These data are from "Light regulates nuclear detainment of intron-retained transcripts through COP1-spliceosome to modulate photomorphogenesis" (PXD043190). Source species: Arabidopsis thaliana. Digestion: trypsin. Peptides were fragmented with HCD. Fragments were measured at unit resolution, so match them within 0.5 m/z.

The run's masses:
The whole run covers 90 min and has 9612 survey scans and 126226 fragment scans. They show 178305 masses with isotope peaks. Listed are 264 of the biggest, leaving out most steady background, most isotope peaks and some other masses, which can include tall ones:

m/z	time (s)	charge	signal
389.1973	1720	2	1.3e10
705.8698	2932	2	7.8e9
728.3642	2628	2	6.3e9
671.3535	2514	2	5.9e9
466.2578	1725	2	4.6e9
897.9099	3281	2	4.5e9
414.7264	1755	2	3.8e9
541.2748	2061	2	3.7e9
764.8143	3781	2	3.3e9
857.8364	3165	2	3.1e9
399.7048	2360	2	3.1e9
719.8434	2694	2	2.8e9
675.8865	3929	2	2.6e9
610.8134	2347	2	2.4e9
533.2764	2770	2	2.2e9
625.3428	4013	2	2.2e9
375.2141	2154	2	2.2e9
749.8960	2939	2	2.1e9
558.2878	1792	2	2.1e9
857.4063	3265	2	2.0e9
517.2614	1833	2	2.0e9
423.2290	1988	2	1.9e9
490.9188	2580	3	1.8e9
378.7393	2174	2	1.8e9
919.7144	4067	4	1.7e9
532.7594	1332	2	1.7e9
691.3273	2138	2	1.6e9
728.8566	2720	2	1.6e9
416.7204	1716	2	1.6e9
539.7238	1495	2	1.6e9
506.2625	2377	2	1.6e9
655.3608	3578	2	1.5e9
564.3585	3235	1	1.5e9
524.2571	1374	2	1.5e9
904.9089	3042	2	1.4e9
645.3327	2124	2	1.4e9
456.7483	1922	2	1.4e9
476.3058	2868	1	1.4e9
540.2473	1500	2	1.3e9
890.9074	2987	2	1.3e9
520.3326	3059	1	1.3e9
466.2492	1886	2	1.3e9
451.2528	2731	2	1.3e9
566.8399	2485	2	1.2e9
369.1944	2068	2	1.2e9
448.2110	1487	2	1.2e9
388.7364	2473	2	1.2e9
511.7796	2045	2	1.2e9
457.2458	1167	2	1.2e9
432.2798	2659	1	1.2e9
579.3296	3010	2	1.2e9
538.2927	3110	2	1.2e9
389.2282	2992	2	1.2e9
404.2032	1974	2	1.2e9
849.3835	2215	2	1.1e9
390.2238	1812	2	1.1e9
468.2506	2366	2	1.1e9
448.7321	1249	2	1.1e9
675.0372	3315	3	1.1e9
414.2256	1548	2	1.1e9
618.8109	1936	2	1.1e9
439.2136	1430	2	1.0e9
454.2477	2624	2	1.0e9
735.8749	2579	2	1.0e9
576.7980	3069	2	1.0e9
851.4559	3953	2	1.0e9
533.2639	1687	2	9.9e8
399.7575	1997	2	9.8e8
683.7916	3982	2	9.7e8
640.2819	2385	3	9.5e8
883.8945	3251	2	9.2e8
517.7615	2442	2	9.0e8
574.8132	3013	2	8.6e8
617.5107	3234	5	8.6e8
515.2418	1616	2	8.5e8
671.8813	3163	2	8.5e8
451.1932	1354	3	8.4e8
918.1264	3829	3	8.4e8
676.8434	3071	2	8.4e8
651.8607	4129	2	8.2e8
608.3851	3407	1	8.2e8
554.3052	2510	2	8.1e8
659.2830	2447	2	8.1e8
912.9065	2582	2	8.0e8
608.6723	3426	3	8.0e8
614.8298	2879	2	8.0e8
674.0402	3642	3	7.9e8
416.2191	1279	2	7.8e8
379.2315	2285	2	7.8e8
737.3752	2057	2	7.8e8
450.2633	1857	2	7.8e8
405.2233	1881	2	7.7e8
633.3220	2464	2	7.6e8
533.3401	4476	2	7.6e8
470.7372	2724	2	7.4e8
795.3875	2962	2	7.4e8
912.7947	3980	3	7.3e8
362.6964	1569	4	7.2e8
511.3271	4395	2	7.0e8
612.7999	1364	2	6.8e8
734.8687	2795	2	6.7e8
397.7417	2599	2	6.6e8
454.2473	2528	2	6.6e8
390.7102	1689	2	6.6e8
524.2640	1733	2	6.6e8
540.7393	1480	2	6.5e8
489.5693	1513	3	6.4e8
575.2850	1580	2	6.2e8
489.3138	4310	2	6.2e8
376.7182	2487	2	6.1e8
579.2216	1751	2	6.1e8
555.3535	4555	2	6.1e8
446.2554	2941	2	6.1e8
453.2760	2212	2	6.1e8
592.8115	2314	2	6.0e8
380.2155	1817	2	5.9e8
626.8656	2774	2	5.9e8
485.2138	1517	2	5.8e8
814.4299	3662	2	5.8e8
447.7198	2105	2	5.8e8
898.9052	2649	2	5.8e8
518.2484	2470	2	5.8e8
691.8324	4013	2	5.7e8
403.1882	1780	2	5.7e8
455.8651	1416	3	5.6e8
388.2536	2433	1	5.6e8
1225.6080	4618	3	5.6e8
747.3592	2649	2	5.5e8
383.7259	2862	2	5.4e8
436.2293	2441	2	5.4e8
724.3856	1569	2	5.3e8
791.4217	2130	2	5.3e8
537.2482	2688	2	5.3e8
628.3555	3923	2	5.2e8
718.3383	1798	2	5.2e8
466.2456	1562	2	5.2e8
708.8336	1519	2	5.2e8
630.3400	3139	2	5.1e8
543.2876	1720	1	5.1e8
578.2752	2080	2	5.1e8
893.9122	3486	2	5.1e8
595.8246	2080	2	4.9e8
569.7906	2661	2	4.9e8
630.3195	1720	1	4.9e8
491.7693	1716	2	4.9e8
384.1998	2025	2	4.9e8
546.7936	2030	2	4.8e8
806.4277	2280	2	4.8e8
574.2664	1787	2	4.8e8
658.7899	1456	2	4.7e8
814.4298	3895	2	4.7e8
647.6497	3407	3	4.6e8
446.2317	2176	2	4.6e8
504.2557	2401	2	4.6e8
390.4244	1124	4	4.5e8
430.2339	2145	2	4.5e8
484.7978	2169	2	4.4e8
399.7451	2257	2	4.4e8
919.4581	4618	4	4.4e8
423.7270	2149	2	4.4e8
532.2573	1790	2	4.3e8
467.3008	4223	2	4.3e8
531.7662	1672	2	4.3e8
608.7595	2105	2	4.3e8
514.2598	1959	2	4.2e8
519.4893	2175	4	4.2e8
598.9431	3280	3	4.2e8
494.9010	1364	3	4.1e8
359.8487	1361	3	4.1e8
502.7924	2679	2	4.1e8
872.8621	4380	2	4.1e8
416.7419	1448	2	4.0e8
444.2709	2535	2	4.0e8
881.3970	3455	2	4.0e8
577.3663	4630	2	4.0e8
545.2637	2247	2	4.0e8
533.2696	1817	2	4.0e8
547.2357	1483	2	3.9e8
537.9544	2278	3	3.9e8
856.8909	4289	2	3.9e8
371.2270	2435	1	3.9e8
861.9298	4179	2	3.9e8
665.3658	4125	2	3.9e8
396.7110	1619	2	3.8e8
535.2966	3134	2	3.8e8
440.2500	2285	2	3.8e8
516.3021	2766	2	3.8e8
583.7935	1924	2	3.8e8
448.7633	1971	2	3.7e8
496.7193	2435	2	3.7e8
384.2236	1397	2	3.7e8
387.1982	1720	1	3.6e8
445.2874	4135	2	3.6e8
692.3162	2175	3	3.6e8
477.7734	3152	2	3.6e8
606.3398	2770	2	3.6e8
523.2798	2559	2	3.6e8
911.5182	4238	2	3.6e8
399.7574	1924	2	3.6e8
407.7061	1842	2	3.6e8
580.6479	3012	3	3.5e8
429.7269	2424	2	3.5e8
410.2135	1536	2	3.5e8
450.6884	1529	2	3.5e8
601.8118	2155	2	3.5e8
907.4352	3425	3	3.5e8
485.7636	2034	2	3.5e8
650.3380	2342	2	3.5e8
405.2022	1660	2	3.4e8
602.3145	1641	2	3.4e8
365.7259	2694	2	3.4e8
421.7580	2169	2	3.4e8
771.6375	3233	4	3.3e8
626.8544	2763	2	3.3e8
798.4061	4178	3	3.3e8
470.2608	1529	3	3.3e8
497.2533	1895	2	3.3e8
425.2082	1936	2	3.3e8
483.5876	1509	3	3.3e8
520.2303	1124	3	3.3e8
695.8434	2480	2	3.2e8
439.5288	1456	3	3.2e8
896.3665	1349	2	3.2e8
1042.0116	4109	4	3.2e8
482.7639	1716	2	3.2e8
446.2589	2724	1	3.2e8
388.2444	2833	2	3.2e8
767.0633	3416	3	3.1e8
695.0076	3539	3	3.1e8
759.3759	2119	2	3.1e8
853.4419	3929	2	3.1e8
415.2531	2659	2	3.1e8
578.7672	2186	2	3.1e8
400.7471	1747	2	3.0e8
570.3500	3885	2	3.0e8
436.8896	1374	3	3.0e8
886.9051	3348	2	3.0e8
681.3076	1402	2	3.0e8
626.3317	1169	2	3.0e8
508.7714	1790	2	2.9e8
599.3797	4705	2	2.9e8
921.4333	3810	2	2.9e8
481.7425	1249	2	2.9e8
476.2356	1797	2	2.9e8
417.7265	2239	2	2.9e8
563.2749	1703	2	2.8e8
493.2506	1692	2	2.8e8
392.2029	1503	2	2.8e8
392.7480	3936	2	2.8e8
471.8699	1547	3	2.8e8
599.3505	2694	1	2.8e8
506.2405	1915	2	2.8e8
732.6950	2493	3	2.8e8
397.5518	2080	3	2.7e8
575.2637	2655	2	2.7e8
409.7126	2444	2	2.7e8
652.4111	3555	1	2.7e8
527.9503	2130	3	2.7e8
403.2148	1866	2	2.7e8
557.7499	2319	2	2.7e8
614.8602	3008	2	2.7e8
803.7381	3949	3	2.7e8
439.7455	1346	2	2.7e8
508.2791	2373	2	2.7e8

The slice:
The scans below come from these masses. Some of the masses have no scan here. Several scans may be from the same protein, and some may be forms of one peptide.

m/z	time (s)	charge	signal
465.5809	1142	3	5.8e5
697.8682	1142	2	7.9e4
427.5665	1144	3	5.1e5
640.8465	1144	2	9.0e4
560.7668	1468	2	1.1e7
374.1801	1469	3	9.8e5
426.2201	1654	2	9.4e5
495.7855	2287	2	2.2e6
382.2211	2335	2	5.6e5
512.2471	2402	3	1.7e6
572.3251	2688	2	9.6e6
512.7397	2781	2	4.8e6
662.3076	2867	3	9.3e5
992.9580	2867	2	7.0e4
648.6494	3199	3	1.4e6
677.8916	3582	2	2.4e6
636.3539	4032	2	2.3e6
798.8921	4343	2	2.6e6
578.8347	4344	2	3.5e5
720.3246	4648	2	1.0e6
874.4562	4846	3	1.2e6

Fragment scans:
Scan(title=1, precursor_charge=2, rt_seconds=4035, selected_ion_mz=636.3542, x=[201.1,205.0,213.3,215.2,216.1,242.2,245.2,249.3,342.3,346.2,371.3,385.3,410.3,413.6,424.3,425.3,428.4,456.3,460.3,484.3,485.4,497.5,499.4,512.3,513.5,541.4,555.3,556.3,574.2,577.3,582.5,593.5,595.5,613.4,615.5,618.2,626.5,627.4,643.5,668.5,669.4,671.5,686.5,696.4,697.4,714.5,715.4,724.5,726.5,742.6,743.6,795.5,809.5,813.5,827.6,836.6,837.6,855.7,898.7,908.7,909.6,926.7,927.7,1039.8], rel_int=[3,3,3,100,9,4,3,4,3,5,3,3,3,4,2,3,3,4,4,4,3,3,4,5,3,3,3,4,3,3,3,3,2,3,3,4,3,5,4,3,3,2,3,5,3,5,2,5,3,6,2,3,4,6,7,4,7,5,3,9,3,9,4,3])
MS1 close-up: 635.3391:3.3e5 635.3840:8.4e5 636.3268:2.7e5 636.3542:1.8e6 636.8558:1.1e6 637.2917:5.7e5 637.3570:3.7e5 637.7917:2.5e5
Sequences that fit:
#1 LVTGLGGSGLAMPV - almost certain, 99%
What each peak is: 213.3 b2+, 215.2 y2+, 346.2 y3+, 371.3 b4+, 456.3 a5+, 484.3 b5+, 541.4 b6+, 724.5 b9-H2O+, 742.6 b9+, 743.6 b9+ 13C, 837.6 b10-H2O+, 855.7 b10+, 908.7 b11-H2O+, 909.6 b11-H2O+ 13C, 926.7 b11+, 927.7 b11+ 13C

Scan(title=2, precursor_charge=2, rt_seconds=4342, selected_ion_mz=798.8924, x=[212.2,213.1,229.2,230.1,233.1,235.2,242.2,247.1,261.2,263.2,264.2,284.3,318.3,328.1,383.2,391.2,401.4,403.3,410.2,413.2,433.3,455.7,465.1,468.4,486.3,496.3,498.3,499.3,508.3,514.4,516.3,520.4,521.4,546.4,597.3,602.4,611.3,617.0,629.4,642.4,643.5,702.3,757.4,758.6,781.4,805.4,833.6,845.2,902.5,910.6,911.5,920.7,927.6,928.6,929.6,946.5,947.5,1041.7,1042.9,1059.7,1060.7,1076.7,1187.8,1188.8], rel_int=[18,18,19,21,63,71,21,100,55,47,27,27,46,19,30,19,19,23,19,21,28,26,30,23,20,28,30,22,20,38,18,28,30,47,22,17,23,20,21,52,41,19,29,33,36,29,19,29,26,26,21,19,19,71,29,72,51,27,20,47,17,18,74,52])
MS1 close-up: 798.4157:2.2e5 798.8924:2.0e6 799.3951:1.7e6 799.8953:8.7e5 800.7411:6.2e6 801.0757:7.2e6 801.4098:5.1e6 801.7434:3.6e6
Sequences that fit:
#1 LFGIDPDSTIQYVE - almost certain, 99%
What each peak is: 229.2 y2-H2O+, 233.1 a2+, 247.1 y2+, 261.2 b2+, 318.3 b3+, 403.3 a4+, 410.2 y3+, 520.4 y4-H2O+, 521.4 y4-NH3+, 546.4 b5+, 758.6 b7+, 928.6 b9-H2O+, 929.6 b9-H2O+ 13C, 946.5 b9+, 947.5 b9+ 13C, 1041.7 b10-H2O+, 1042.9 b10-H2O+ 13C, 1059.7 b10+, 1060.7 b10+ 13C, 1187.8 b11+, 1188.8 b11+ 13C

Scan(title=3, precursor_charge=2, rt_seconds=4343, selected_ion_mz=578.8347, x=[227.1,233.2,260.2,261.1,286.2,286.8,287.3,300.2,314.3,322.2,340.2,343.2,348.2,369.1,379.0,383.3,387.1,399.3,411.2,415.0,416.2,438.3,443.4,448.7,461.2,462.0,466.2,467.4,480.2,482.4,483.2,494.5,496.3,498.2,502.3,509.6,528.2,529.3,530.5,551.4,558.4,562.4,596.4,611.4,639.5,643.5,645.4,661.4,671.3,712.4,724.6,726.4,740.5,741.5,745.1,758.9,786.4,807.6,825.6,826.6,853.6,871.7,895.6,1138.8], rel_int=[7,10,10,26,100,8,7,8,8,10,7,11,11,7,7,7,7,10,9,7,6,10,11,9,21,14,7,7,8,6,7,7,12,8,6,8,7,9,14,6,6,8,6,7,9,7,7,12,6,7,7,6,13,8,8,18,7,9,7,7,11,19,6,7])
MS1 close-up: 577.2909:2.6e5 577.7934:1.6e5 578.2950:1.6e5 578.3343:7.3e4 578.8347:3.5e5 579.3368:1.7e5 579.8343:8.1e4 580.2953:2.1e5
Sequences that fit:
#1 LSLM[Oxidation]LSPIPAV - almost certain, 99%
What each peak is: 286.2 y3+ or a3+, 314.3 b3+, 399.3 y4+, 443.4 b4-H2O+, 461.2 b4+, 496.3 y5+, 643.5 b6-H2O+, 661.4 b6+, 740.5 b7-H2O+, 825.6 y8-H2O+, 853.6 b8-H2O+, 871.7 b8+

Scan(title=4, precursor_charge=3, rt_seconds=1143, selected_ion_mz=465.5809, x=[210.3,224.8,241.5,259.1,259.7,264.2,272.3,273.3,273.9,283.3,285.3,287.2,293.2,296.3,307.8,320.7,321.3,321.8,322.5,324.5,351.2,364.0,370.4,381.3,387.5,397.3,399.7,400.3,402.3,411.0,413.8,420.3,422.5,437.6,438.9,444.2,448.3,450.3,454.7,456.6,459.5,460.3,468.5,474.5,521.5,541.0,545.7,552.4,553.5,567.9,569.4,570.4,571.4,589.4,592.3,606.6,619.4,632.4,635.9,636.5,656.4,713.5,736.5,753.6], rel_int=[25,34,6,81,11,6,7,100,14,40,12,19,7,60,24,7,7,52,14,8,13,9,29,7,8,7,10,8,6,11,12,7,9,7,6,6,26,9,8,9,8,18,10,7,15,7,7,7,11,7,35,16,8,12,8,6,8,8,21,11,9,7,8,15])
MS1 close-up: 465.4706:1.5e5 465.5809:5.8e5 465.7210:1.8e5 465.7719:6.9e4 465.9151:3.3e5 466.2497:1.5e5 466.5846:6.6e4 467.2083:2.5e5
Sequences that fit:
#1 GHRPPPPSPGKPGN - almost certain, 99%
What each peak is: 224.8 b4++, 273.3 b5++, 285.3 y6++, 287.2 y3+, 321.8 b6++, 351.2 b3+, 370.4 b7++ or b11+++, 413.8 b8++, 448.3 b4+, 474.5 y10++, 552.4 y6-NH3+, 569.4 y6+, 570.4 y6+ 13C, 656.4 y7+, 753.6 y8+

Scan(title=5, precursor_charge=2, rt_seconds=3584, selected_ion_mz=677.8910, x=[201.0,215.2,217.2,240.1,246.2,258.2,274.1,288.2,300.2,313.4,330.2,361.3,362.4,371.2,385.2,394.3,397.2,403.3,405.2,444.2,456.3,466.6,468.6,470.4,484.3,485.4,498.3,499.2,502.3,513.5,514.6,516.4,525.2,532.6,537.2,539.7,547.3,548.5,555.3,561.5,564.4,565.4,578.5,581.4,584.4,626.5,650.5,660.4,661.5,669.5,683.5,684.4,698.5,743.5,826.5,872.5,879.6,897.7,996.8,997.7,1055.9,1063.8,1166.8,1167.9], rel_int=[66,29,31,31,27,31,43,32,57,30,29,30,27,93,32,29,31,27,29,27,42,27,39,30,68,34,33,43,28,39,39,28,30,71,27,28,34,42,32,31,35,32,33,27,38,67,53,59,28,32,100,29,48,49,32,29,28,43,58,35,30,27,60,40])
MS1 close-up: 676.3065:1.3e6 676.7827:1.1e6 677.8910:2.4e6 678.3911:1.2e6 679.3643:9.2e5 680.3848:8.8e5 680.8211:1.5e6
Sequences that fit:
#1 AVEAIKPGMVLGLG - almost certain, 99%
What each peak is: 246.2 y3+, 300.2 b3+, 371.2 b4+, 484.3 b5+, 743.5 y8+, 879.6 b9-H2O+, 897.7 b9+, 996.8 b10+, 997.7 b10+ 13C, 1055.9 y11+, 1166.8 b12+, 1167.9 b12+ 13C

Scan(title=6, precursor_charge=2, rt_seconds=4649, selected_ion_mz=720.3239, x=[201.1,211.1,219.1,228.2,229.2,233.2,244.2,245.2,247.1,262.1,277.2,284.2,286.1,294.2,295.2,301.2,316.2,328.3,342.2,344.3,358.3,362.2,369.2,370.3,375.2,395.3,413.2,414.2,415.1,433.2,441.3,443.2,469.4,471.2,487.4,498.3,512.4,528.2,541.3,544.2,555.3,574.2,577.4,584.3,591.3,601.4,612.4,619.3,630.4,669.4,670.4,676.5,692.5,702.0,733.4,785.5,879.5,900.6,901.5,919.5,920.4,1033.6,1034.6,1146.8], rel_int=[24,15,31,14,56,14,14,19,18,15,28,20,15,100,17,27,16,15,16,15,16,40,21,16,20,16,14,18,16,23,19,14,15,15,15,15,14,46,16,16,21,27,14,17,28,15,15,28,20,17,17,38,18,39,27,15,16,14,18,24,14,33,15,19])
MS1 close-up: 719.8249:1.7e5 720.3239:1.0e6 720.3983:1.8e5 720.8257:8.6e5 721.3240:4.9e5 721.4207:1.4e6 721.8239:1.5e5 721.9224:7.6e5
Sequences that fit:
#1 M[Oxidation]VDAWGGWNLFQ - almost certain, 99%
What each peak is: 219.1 a2+, 229.2 b2-H2O+, 247.1 b2+, 277.2 y2-NH3+, 294.2 y2+, 344.3 b3-H2O+, 362.2 b3+, 433.2 b4+, 591.3 a5+, 601.4 b5-H2O+, 619.3 b5+, 676.5 b6+, 733.4 b7+, 901.5 b8-H2O+, 919.5 b8+, 920.4 b8+ 13C, 1033.6 b9+, 1034.6 b9+ 13C

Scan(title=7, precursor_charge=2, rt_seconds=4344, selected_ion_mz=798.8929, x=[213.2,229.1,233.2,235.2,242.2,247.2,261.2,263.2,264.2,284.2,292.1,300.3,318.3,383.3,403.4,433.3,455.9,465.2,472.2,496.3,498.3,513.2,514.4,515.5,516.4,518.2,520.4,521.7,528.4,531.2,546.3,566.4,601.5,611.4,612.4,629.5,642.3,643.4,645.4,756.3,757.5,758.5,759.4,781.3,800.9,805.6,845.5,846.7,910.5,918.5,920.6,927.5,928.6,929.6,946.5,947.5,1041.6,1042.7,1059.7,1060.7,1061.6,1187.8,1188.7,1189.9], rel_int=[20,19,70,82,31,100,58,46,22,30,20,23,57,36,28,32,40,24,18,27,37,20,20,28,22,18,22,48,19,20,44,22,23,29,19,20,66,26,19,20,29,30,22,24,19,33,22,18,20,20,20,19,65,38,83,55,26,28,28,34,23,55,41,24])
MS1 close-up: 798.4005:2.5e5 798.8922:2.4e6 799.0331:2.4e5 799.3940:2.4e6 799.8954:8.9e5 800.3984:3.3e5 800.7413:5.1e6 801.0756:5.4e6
The same precursor as scan 2 and at about the same time. Shared peaks include scan 2's b2+, b3+, b5+, b7+, b9+, b10+, b11+ and y2+.
Sequences that fit:
#1 LFGIDPDSTIQYVE - almost certain, 99%
What each peak is: 233.2 a2+, 247.2 y2+, 261.2 b2+, 300.3 b3-H2O+, 318.3 b3+, 403.4 a4+, 528.4 b5-H2O+, 546.3 b5+, 758.5 b7+, 845.5 b8+, 918.5 a9+, 928.6 b9-H2O+, 929.6 b9-H2O+ 13C, 946.5 b9+, 947.5 b9+ 13C, 1041.6 b10-H2O+, 1059.7 b10+, 1187.8 b11+, 1188.7 b11+ 13C

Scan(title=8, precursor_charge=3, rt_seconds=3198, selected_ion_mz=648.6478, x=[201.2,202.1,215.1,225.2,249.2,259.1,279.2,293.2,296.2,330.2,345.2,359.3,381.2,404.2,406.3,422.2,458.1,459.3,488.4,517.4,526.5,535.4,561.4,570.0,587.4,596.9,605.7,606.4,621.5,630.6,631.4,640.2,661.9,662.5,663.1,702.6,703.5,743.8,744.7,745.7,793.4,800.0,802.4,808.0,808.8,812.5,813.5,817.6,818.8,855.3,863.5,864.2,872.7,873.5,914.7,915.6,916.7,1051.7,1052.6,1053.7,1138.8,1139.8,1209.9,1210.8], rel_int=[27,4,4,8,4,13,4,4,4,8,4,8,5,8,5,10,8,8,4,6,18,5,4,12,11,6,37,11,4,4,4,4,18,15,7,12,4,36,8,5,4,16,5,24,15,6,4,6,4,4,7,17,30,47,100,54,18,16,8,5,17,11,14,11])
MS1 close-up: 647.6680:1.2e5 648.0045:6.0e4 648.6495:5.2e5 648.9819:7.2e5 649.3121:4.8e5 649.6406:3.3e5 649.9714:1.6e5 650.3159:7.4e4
Sequences that fit:
#1 SLEEYLASHPDDVEALR - almost certain, 99%
What each peak is: 201.2 b2+, 330.2 b3+, 359.3 y3+, 458.1 y8++, 459.3 b4+, 488.4 y4+, 526.5 y9++, 570.0 y10++, 587.4 y5+, 605.7 y11++, 661.9 y12++, 702.6 y6+, 703.5 y6+ 13C, 743.8 y13++, 808.0 y14++, 817.6 y7+, 872.7 y15++, 914.7 y8+, 915.6 y8+ 13C, 1051.7 y9+, 1052.6 y9+ 13C, 1138.8 y10+, 1139.8 y10+ 13C, 1209.9 y11+, 1210.8 y11+ 13C

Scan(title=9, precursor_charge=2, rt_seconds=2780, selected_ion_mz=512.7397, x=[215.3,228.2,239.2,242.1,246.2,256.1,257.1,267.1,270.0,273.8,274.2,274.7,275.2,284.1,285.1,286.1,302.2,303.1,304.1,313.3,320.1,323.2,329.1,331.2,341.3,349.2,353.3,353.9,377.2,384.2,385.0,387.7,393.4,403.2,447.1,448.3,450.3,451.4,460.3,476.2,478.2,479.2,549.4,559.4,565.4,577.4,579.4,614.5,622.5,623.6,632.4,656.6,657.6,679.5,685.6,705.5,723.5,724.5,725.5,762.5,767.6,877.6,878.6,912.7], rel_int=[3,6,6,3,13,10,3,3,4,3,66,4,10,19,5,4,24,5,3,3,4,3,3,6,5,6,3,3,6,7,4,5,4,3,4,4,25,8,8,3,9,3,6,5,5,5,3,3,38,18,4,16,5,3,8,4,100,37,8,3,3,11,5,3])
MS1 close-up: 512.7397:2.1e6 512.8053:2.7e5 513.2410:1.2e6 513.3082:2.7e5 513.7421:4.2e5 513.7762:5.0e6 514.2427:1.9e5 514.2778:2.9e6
Sequences that fit:
#1 DWTGDGFVK - almost certain, 99%
What each peak is: 228.2 y2-H2O+, 246.2 y2+, 274.2 a2+, 284.1 b2-H2O+, 302.2 b2+, 393.4 y3+, 403.2 b3+, 450.3 y4+, 451.4 y4+ 13C, 460.3 b4+, 565.4 y5+, 622.5 y6+, 623.6 y6+ 13C, 632.4 b6+, 705.5 y7-H2O+, 723.5 y7+, 724.5 y7+ 13C

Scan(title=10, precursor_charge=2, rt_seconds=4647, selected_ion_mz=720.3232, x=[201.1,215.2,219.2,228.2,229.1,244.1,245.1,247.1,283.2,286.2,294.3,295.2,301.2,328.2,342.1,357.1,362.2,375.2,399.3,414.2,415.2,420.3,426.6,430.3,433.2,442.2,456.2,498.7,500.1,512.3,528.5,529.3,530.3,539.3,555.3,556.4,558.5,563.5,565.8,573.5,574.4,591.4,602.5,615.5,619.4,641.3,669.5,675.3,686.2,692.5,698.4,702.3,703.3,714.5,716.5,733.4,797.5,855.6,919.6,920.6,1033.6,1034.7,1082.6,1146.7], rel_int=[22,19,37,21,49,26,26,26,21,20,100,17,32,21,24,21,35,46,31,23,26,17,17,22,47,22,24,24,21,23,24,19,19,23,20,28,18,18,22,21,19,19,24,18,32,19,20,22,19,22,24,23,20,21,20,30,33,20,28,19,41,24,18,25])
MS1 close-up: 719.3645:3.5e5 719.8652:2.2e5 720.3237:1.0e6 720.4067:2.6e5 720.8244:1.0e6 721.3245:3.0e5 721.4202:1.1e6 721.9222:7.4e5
The same precursor as scan 6 and at about the same time. Recurring here: scan 6's b2+, b3+, b4+, b5+, b7+, b8+, b9+ and y2+.
Sequences that fit:
#1 M[Oxidation]VDAWGGWNLFQ - almost certain, 98%
What each peak is: 219.2 a2+, 229.1 b2-H2O+, 247.1 b2+, 294.3 y2+, 362.2 b3+, 415.2 b4-H2O+, 433.2 b4+, 591.4 a5+, 619.4 b5+, 733.4 b7+, 919.6 b8+, 920.6 b8+ 13C, 1033.6 b9+, 1034.7 b9+ 13C, 1146.7 b10+

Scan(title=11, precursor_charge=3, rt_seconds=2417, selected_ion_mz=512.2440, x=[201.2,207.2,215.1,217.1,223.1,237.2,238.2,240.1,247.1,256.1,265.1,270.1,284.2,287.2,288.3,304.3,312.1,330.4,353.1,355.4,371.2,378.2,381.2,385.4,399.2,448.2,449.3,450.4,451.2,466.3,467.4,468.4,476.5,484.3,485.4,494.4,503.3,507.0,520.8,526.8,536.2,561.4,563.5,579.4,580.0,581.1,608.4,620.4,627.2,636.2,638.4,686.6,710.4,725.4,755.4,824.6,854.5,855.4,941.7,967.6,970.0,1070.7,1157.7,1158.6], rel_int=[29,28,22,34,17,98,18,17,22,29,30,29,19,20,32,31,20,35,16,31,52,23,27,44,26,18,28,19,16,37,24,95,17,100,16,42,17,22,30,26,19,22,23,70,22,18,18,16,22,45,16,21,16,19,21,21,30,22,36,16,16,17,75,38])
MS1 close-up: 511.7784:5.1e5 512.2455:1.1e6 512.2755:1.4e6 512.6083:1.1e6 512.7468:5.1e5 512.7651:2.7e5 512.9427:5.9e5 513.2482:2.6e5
Sequences that fit:
#1 YTISEADGHKEWV - almost certain, 99%
What each peak is: 237.2 a2+, 265.1 b2+, 304.3 y2+, 378.2 b3+ or y6++, 536.2 y9++, 561.4 y4+, 579.4 y10++, 636.2 y11++, 686.6 y12++, 755.4 y6+, 941.7 y8+, 1070.7 y9+, 1157.7 y10+, 1158.6 y10+ 13C

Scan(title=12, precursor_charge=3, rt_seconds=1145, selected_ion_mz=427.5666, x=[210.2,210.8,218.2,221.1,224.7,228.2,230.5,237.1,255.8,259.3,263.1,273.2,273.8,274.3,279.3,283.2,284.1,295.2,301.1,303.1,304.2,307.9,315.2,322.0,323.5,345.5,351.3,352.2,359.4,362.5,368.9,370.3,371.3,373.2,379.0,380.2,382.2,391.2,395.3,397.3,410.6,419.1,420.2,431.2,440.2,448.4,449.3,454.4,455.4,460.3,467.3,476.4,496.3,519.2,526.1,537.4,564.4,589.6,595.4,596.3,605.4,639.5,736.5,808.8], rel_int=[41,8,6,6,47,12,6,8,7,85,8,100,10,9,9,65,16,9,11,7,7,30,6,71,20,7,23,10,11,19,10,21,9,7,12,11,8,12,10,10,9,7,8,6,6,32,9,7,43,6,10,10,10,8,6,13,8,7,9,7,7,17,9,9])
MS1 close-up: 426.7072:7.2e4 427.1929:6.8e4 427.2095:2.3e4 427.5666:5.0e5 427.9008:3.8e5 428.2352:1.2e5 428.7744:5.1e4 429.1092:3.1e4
Against scan 4, this peptide measures about 114.04 Da lighter. The peaks in common include scan 4's b3+, b4+, b4++, b5++ and b6++. Moved by the same mass, divided by the ion's charge: scan 4's y6+ to 455.4 (y5+ here), y6++ to 228.2 (y5++ here), y8+ to 639.5 (y7+ here).
Sequences that fit:
#1 GHRPPPPSPGKPG - almost certain, 99%
What each peak is: 224.7 b4++, 228.2 y5++, 273.2 b5++, 283.2 y3-H2O+, 322.0 b6++, 351.3 b3+, 368.9 y8++, 448.4 b4+, 449.3 b4+ 13C, 455.4 y5+, 639.5 y7+, 736.5 y8+

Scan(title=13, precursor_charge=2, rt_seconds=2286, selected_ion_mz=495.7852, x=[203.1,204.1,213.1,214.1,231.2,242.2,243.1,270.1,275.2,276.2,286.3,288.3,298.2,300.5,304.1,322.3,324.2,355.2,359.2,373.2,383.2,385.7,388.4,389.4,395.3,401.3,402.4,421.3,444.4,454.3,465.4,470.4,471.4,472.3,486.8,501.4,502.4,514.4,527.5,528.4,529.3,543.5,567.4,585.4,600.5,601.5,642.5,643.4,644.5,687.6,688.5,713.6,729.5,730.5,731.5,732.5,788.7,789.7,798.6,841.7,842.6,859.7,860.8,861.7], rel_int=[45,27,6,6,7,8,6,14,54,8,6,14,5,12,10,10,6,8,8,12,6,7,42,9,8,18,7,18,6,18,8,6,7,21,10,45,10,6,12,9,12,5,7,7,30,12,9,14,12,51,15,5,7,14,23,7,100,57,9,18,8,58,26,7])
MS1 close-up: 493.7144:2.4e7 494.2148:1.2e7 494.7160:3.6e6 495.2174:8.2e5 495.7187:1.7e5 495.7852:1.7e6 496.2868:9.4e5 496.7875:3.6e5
Sequences that fit:
#1 MATSVIIAGK - almost certain, 99%
What each peak is: 203.1 b2+, 275.2 y3+, 286.3 b3-H2O+, 304.1 b3+, 373.2 b4-H2O+, 388.4 y4+, 389.4 y4+ 13C, 472.3 b5-H2O+, 486.8 parent-H2O++, 501.4 y5+, 502.4 y5+ 13C, 585.4 b6-H2O+, 600.5 y6+, 601.5 y6+ 13C, 687.6 y7+, 688.5 y7+ 13C, 788.7 y8+, 789.7 y8+ 13C, 841.7 y9-H2O+, 859.7 y9+, 860.8 y9+ 13C

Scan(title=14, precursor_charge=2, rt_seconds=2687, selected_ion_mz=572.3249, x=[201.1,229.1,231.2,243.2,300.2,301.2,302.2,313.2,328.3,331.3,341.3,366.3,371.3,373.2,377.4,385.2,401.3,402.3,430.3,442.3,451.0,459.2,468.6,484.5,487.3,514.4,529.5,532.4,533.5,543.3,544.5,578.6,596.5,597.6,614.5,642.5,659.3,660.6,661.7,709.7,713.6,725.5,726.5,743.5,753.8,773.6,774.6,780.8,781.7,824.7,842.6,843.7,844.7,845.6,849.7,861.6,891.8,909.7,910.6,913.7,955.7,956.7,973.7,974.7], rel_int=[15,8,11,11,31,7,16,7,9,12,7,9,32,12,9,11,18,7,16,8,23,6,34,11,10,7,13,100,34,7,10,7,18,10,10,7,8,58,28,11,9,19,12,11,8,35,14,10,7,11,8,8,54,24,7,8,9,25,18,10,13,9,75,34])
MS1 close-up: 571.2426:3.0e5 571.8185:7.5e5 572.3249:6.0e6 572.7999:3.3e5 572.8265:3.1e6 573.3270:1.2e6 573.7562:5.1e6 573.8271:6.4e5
Compared with scan 5, this peptide measures about 211.13 Da lighter. Recurring here: scan 5's b3+, b4+ and b5+. Shifted by that mass: scan 5's y8+ to 532.4 (y5+ here), y11+ to 844.7 (y8+ here).
Sequences that fit:
#1 AVEAIKPGM[Oxidation]VL - highly likely, 95%
What each peak is: 231.2 y2+, 300.2 b3+, 371.3 b4+, 484.5 b5+, 514.4 y5-H2O+, 532.4 y5+, 533.5 y5+ 13C, 642.5 y6-H2O+, 660.6 y6+, 661.7 y6+ 13C, 709.7 b7+, 773.6 y7+, 774.6 y7+ 13C, 844.7 y8+, 845.6 y8+ 13C, 913.7 b9+, 973.7 y9+, 974.7 y9+ 13C

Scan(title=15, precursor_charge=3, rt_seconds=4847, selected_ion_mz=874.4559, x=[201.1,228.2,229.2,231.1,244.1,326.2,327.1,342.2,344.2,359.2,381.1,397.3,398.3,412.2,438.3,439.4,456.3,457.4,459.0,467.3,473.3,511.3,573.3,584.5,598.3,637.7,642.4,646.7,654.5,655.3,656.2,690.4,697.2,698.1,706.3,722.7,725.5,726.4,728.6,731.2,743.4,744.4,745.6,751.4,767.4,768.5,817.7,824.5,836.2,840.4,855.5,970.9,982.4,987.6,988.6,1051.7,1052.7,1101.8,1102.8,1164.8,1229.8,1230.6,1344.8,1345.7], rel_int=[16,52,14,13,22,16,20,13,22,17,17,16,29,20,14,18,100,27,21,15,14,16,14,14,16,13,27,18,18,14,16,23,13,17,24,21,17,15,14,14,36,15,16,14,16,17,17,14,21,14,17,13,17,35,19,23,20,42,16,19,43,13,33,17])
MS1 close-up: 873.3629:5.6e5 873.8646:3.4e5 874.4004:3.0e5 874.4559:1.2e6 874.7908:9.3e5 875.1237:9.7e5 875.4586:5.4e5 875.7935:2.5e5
Sequences that fit:
#1 LNVALSGPVEALLDGANDETWPAIR - almost certain, 99%
What each peak is: 228.2 b2+, 327.1 b3+, 359.2 y3+, 398.3 b4+, 438.3 y4-H2O+, 439.4 y4-NH3+, 456.3 y4+, 457.4 y4+ 13C, 511.3 b5+, 598.3 b6+, 642.4 y5+, 655.3 b7+, 697.2 b14++, 725.5 b15++ or y6-H2O+, 743.4 y6+, 744.4 y6+ 13C, 855.5 y7-NH3+, 987.6 y8+, 988.6 y8+ 13C, 1051.7 b11+, 1052.7 b11+ 13C, 1101.8 y9+, 1102.8 y9+ 13C, 1164.8 b12+, 1229.8 y11+, 1230.6 y11+ 13C, 1344.8 y12+, 1345.7 y12+ 13C

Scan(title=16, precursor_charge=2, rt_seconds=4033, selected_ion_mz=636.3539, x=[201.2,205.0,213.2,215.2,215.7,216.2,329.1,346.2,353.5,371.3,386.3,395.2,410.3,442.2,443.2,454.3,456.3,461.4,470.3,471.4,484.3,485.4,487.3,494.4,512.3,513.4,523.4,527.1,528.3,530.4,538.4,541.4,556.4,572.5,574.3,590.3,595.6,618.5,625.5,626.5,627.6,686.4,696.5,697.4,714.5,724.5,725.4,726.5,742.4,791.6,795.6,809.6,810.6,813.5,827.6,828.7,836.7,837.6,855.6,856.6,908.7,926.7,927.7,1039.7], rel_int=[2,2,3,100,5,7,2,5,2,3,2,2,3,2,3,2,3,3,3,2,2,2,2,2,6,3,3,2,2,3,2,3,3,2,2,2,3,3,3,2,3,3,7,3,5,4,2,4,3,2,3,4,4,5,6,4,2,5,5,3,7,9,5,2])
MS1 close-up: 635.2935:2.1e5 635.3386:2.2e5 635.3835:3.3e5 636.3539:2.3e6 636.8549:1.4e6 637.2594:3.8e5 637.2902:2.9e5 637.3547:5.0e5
The same precursor as scan 1 and at about the same time. Shared peaks include that scan's b4+, b5+, b6+, b9+, b10+, b11+, y2+ and y3+.
Sequences that fit:
#1 LVTGLGGSGLAMPV - almost certain, 99%
What each peak is: 213.2 b2+, 215.2 y2+, 346.2 y3+, 371.3 b4+, 456.3 a5+, 484.3 b5+, 512.3 y5-H2O+, 523.4 b6-H2O+, 530.4 y5+, 541.4 b6+, 742.4 b9+, 855.6 b10+, 856.6 b10+ 13C, 926.7 b11+, 927.7 b11+ 13C

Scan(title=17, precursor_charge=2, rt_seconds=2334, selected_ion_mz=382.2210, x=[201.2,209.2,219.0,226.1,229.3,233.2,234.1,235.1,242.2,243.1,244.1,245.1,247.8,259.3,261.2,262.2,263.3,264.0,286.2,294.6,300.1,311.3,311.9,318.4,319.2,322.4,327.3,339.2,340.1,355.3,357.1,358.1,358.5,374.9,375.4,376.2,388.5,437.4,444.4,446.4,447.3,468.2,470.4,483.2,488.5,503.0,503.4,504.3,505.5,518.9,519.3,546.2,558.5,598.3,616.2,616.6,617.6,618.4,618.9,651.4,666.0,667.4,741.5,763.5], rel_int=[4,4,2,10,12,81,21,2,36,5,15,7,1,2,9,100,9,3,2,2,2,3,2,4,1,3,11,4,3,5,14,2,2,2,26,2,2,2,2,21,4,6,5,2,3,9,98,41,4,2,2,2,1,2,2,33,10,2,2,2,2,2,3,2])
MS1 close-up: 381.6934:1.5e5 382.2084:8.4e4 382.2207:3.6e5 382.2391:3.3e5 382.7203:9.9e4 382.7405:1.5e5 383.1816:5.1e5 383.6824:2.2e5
Sequences that fit:
#1 FLGALDK - almost certain, 99%
What each peak is: 233.2 a2+, 261.2 b2+, 262.2 y2+, 318.4 b3+, 375.4 y3+, 446.4 y4+, 447.3 y4+ 13C, 503.4 y5+, 504.3 y5+ 13C, 616.6 y6+

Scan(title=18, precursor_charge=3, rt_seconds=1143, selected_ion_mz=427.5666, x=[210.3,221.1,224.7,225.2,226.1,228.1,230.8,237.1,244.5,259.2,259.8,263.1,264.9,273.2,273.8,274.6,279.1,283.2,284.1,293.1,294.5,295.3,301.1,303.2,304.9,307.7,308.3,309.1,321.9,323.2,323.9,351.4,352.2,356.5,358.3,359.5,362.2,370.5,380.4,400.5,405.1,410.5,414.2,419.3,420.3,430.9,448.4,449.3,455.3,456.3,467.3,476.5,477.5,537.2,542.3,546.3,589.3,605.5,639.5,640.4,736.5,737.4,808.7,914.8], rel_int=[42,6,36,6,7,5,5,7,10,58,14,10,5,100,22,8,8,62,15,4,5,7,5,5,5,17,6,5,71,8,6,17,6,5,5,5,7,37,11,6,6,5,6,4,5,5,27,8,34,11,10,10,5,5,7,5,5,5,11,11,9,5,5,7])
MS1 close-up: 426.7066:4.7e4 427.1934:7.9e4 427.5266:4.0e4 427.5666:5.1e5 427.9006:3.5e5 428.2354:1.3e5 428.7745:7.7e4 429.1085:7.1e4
The same precursor as scan 12 and at about the same time. The peaks in common include scan 12's b3+, b4+, b4++, b5++, b6++, y5+, y7+ and y8+.
Sequences that fit:
#1 GHRPPPPSPGKPG - almost certain, 99%
What each peak is: 224.7 b4++, 273.2 b5++, 283.2 y3-H2O+, 321.9 b6++, 351.4 b3+, 358.3 y4+, 370.5 b7++, 448.4 b4+, 449.3 b4+ 13C, 455.3 y5+, 456.3 y5+ 13C, 542.3 y6+, 639.5 y7+, 736.5 y8+, 737.4 y8+ 13C

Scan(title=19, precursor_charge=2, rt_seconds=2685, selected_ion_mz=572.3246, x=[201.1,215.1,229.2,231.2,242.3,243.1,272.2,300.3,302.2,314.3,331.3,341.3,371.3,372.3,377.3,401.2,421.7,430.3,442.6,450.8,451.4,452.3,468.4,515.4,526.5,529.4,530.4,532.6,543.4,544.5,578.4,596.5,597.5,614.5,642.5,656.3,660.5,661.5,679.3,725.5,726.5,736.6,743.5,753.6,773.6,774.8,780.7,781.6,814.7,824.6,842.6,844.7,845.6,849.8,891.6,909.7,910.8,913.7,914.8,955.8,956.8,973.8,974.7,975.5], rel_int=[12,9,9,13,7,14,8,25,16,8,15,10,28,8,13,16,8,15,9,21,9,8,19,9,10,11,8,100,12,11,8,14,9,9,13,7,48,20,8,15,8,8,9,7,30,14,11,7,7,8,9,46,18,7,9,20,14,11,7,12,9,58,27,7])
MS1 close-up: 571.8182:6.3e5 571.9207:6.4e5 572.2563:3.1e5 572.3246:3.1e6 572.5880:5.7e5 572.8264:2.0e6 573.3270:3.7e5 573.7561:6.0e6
The same precursor as scan 14 and at about the same time. Shared peaks include that scan's b4+, b9+, y2+, y5+, y6+, y7+, y8+ and y9+.
Sequences that fit:
#1 AVEAIKPGM[Oxidation]VL - highly likely, 95%
What each peak is: 231.2 y2+, 300.3 b3+, 371.3 b4+, 372.3 b4+ 13C, 532.6 y5+, 660.5 y6+, 661.5 y6+ 13C, 773.6 y7+, 774.8 y7+ 13C, 844.7 y8+, 845.6 y8+ 13C, 913.7 b9+, 914.8 b9+ 13C, 973.8 y9+, 974.7 y9+ 13C

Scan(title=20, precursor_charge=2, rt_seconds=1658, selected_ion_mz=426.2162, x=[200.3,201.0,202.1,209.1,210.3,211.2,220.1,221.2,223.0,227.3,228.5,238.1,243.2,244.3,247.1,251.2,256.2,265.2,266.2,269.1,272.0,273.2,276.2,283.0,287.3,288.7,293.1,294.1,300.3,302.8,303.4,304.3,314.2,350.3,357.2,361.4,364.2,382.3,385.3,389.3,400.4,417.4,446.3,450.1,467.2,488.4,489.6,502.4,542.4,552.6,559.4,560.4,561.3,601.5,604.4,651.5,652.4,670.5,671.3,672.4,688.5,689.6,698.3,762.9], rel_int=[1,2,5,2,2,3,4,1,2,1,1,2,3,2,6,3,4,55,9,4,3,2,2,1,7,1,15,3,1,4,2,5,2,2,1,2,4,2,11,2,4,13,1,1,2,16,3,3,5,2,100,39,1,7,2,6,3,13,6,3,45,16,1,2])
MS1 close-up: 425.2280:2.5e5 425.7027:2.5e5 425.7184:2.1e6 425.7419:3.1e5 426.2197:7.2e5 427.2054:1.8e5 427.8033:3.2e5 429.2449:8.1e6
Sequences that fit:
#1 YEAALER - almost certain, 99%
What each peak is: 265.2 a2+, 287.3 y2-NH3+, 293.1 b2+, 304.3 y2+, 364.2 b3+, 400.4 y3-NH3+, 488.4 y4+, 489.6 y4+ 13C, 542.4 y5-NH3+, 559.4 y5+, 560.4 y5+ 13C, 670.5 y6-H2O+, 671.3 y6-H2O+ 13C, 688.5 y6+, 689.6 y6+ 13C

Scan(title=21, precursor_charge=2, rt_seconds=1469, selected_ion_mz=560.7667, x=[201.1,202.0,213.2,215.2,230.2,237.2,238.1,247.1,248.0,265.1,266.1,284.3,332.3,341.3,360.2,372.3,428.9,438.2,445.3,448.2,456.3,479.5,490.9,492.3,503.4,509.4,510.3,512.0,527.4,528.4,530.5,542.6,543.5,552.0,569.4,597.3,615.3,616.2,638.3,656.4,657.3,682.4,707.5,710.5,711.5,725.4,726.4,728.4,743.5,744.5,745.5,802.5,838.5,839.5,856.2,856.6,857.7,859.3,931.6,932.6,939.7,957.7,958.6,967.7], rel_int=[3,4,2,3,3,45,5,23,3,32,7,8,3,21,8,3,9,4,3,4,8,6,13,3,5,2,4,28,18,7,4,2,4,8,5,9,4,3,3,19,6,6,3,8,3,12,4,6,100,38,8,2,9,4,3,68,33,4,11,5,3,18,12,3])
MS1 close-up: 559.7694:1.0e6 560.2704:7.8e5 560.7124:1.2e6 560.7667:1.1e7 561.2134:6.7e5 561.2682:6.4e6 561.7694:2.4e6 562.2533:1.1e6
Against scan 11, this peptide measures about 414.19 Da lighter. The peaks in common include scan 11's b2+. Shifted by that mass, divided by the ion's charge: scan 11's y6+ to 341.3 (y3+ here), y8+ to 527.4 (y5+ here), y9+ to 656.4 (y6+ here), y10+ to 743.5 (y7+ here), y10++ to 372.3 (y7++ here).
Sequences that fit:
#1 YTISEADGHK - almost certain, 99%
What each peak is: 237.2 a2+, 247.1 b2-H2O+, 265.1 b2+, 284.3 y2+, 341.3 y3+, 360.2 b3-H2O+, 372.3 y7++, 428.9 y8++, 456.3 y4+, 509.4 y5-H2O+, 510.3 y5-NH3+, 527.4 y5+, 528.4 y5+ 13C, 552.0 parent-H2O++, 638.3 y6-H2O+, 656.4 y6+, 657.3 y6+ 13C, 725.4 y7-H2O+, 743.5 y7+, 744.5 y7+ 13C, 838.5 y8-H2O+, 856.6 y8+, 857.7 y8+ 13C, 957.7 y9+, 958.6 y9+ 13C

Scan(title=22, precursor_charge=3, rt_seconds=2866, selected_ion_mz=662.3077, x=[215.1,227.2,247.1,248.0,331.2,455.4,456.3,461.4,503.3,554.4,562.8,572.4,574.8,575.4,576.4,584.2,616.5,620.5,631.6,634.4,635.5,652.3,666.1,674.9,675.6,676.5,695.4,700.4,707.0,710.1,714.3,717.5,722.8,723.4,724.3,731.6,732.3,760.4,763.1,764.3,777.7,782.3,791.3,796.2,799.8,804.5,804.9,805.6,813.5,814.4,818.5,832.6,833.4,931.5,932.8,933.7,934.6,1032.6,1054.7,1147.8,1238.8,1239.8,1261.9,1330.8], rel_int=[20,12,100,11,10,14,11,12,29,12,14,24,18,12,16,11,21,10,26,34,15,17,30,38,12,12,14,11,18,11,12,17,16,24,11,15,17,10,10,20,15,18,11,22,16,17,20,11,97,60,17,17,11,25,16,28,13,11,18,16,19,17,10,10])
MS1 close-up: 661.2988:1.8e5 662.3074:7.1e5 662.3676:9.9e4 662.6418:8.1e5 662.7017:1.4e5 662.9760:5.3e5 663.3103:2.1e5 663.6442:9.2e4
Sequences that fit:
#1 VDGDGKPYVTDNSNYIID - almost certain, 99%
What each peak is: 215.1 b2+, 247.1 y2+, 554.4 b6-H2O+, 572.4 b6+, 631.6 b12++, 652.3 b7-NH3+, 674.9 b13++, 804.5 b15-H2O++ or a8+, 813.5 b15++, 832.6 b8+, 931.5 b9+, 1032.6 b10+, 1054.7 y9+, 1147.8 b11+

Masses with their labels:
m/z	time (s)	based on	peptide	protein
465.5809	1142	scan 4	GHRPPPPSPGKPGN	GPAT4
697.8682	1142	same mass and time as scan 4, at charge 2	GHRPPPPSPGKPGN	GPAT4
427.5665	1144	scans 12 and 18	GHRPPPPSPGKPG	GPAT4
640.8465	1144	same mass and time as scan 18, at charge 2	GHRPPPPSPGKPG	GPAT4
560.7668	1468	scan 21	YTISEADGHK	RACK1B
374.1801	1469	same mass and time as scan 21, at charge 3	YTISEADGHK	RACK1B
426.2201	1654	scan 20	YEAALER	FGT1
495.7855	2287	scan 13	MATSVIIAGK	RPI3
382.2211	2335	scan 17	FLGALDK	FGT1
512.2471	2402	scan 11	YTISEADGHKEWV	RACK1B
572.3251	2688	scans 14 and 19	AVEAIKPGM[Oxidation]VL	RPI3
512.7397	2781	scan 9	DWTGDGFVK	PYD1
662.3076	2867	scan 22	VDGDGKPYVTDNSNYIID	RPI3
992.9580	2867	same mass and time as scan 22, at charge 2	VDGDGKPYVTDNSNYIID	RPI3
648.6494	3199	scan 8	SLEEYLASHPDDVEALR	Uncharacterized protein (A0A5S9X4W7)
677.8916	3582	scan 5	AVEAIKPGMVLGLG	RPI3
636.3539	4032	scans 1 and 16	LVTGLGGSGLAMPV	RPI3
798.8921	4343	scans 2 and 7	LFGIDPDSTIQYVE	RHM3
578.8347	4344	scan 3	LSLM[Oxidation]LSPIPAV	GPAT4 (or a close relative)
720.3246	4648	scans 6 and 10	M[Oxidation]VDAWGGWNLFQ	hypothetical protein (A0A7G2EEC1)
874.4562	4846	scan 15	LNVALSGPVEALLDGANDETWPAIR	RHD3

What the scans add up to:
- Scans 1, 5, 13, 14, 16, 19 and 22: 5 peptides of Probable ribose-5-phosphate isomerase 3, chloroplastic (RPI3, Q9S726). These scans cover residues 56-69, 168-181, 210-227 and 259-268 of its 276 residues.
- Scans 3, 4, 12 and 18: 3 peptides of Glycerol-3-phosphate 2-O-acyltransferase 4 (GPAT4, Q9LMM0). These scans cover residues 292-305 and 338-348 of its 503 residues. 1 of the peptides could also come from a close relative.
- Scans 11 and 21: 2 peptides of Small ribosomal subunit protein RACK1y (RACK1B, Q9C4Z6). These scans cover residues 140-152 of its 326 residues.
- Scans 17 and 20: 2 peptides of Protein FORGETTER 1 (FGT1, F4IF36). These scans cover residues 460-466 and 760-766 of its 1295 residues.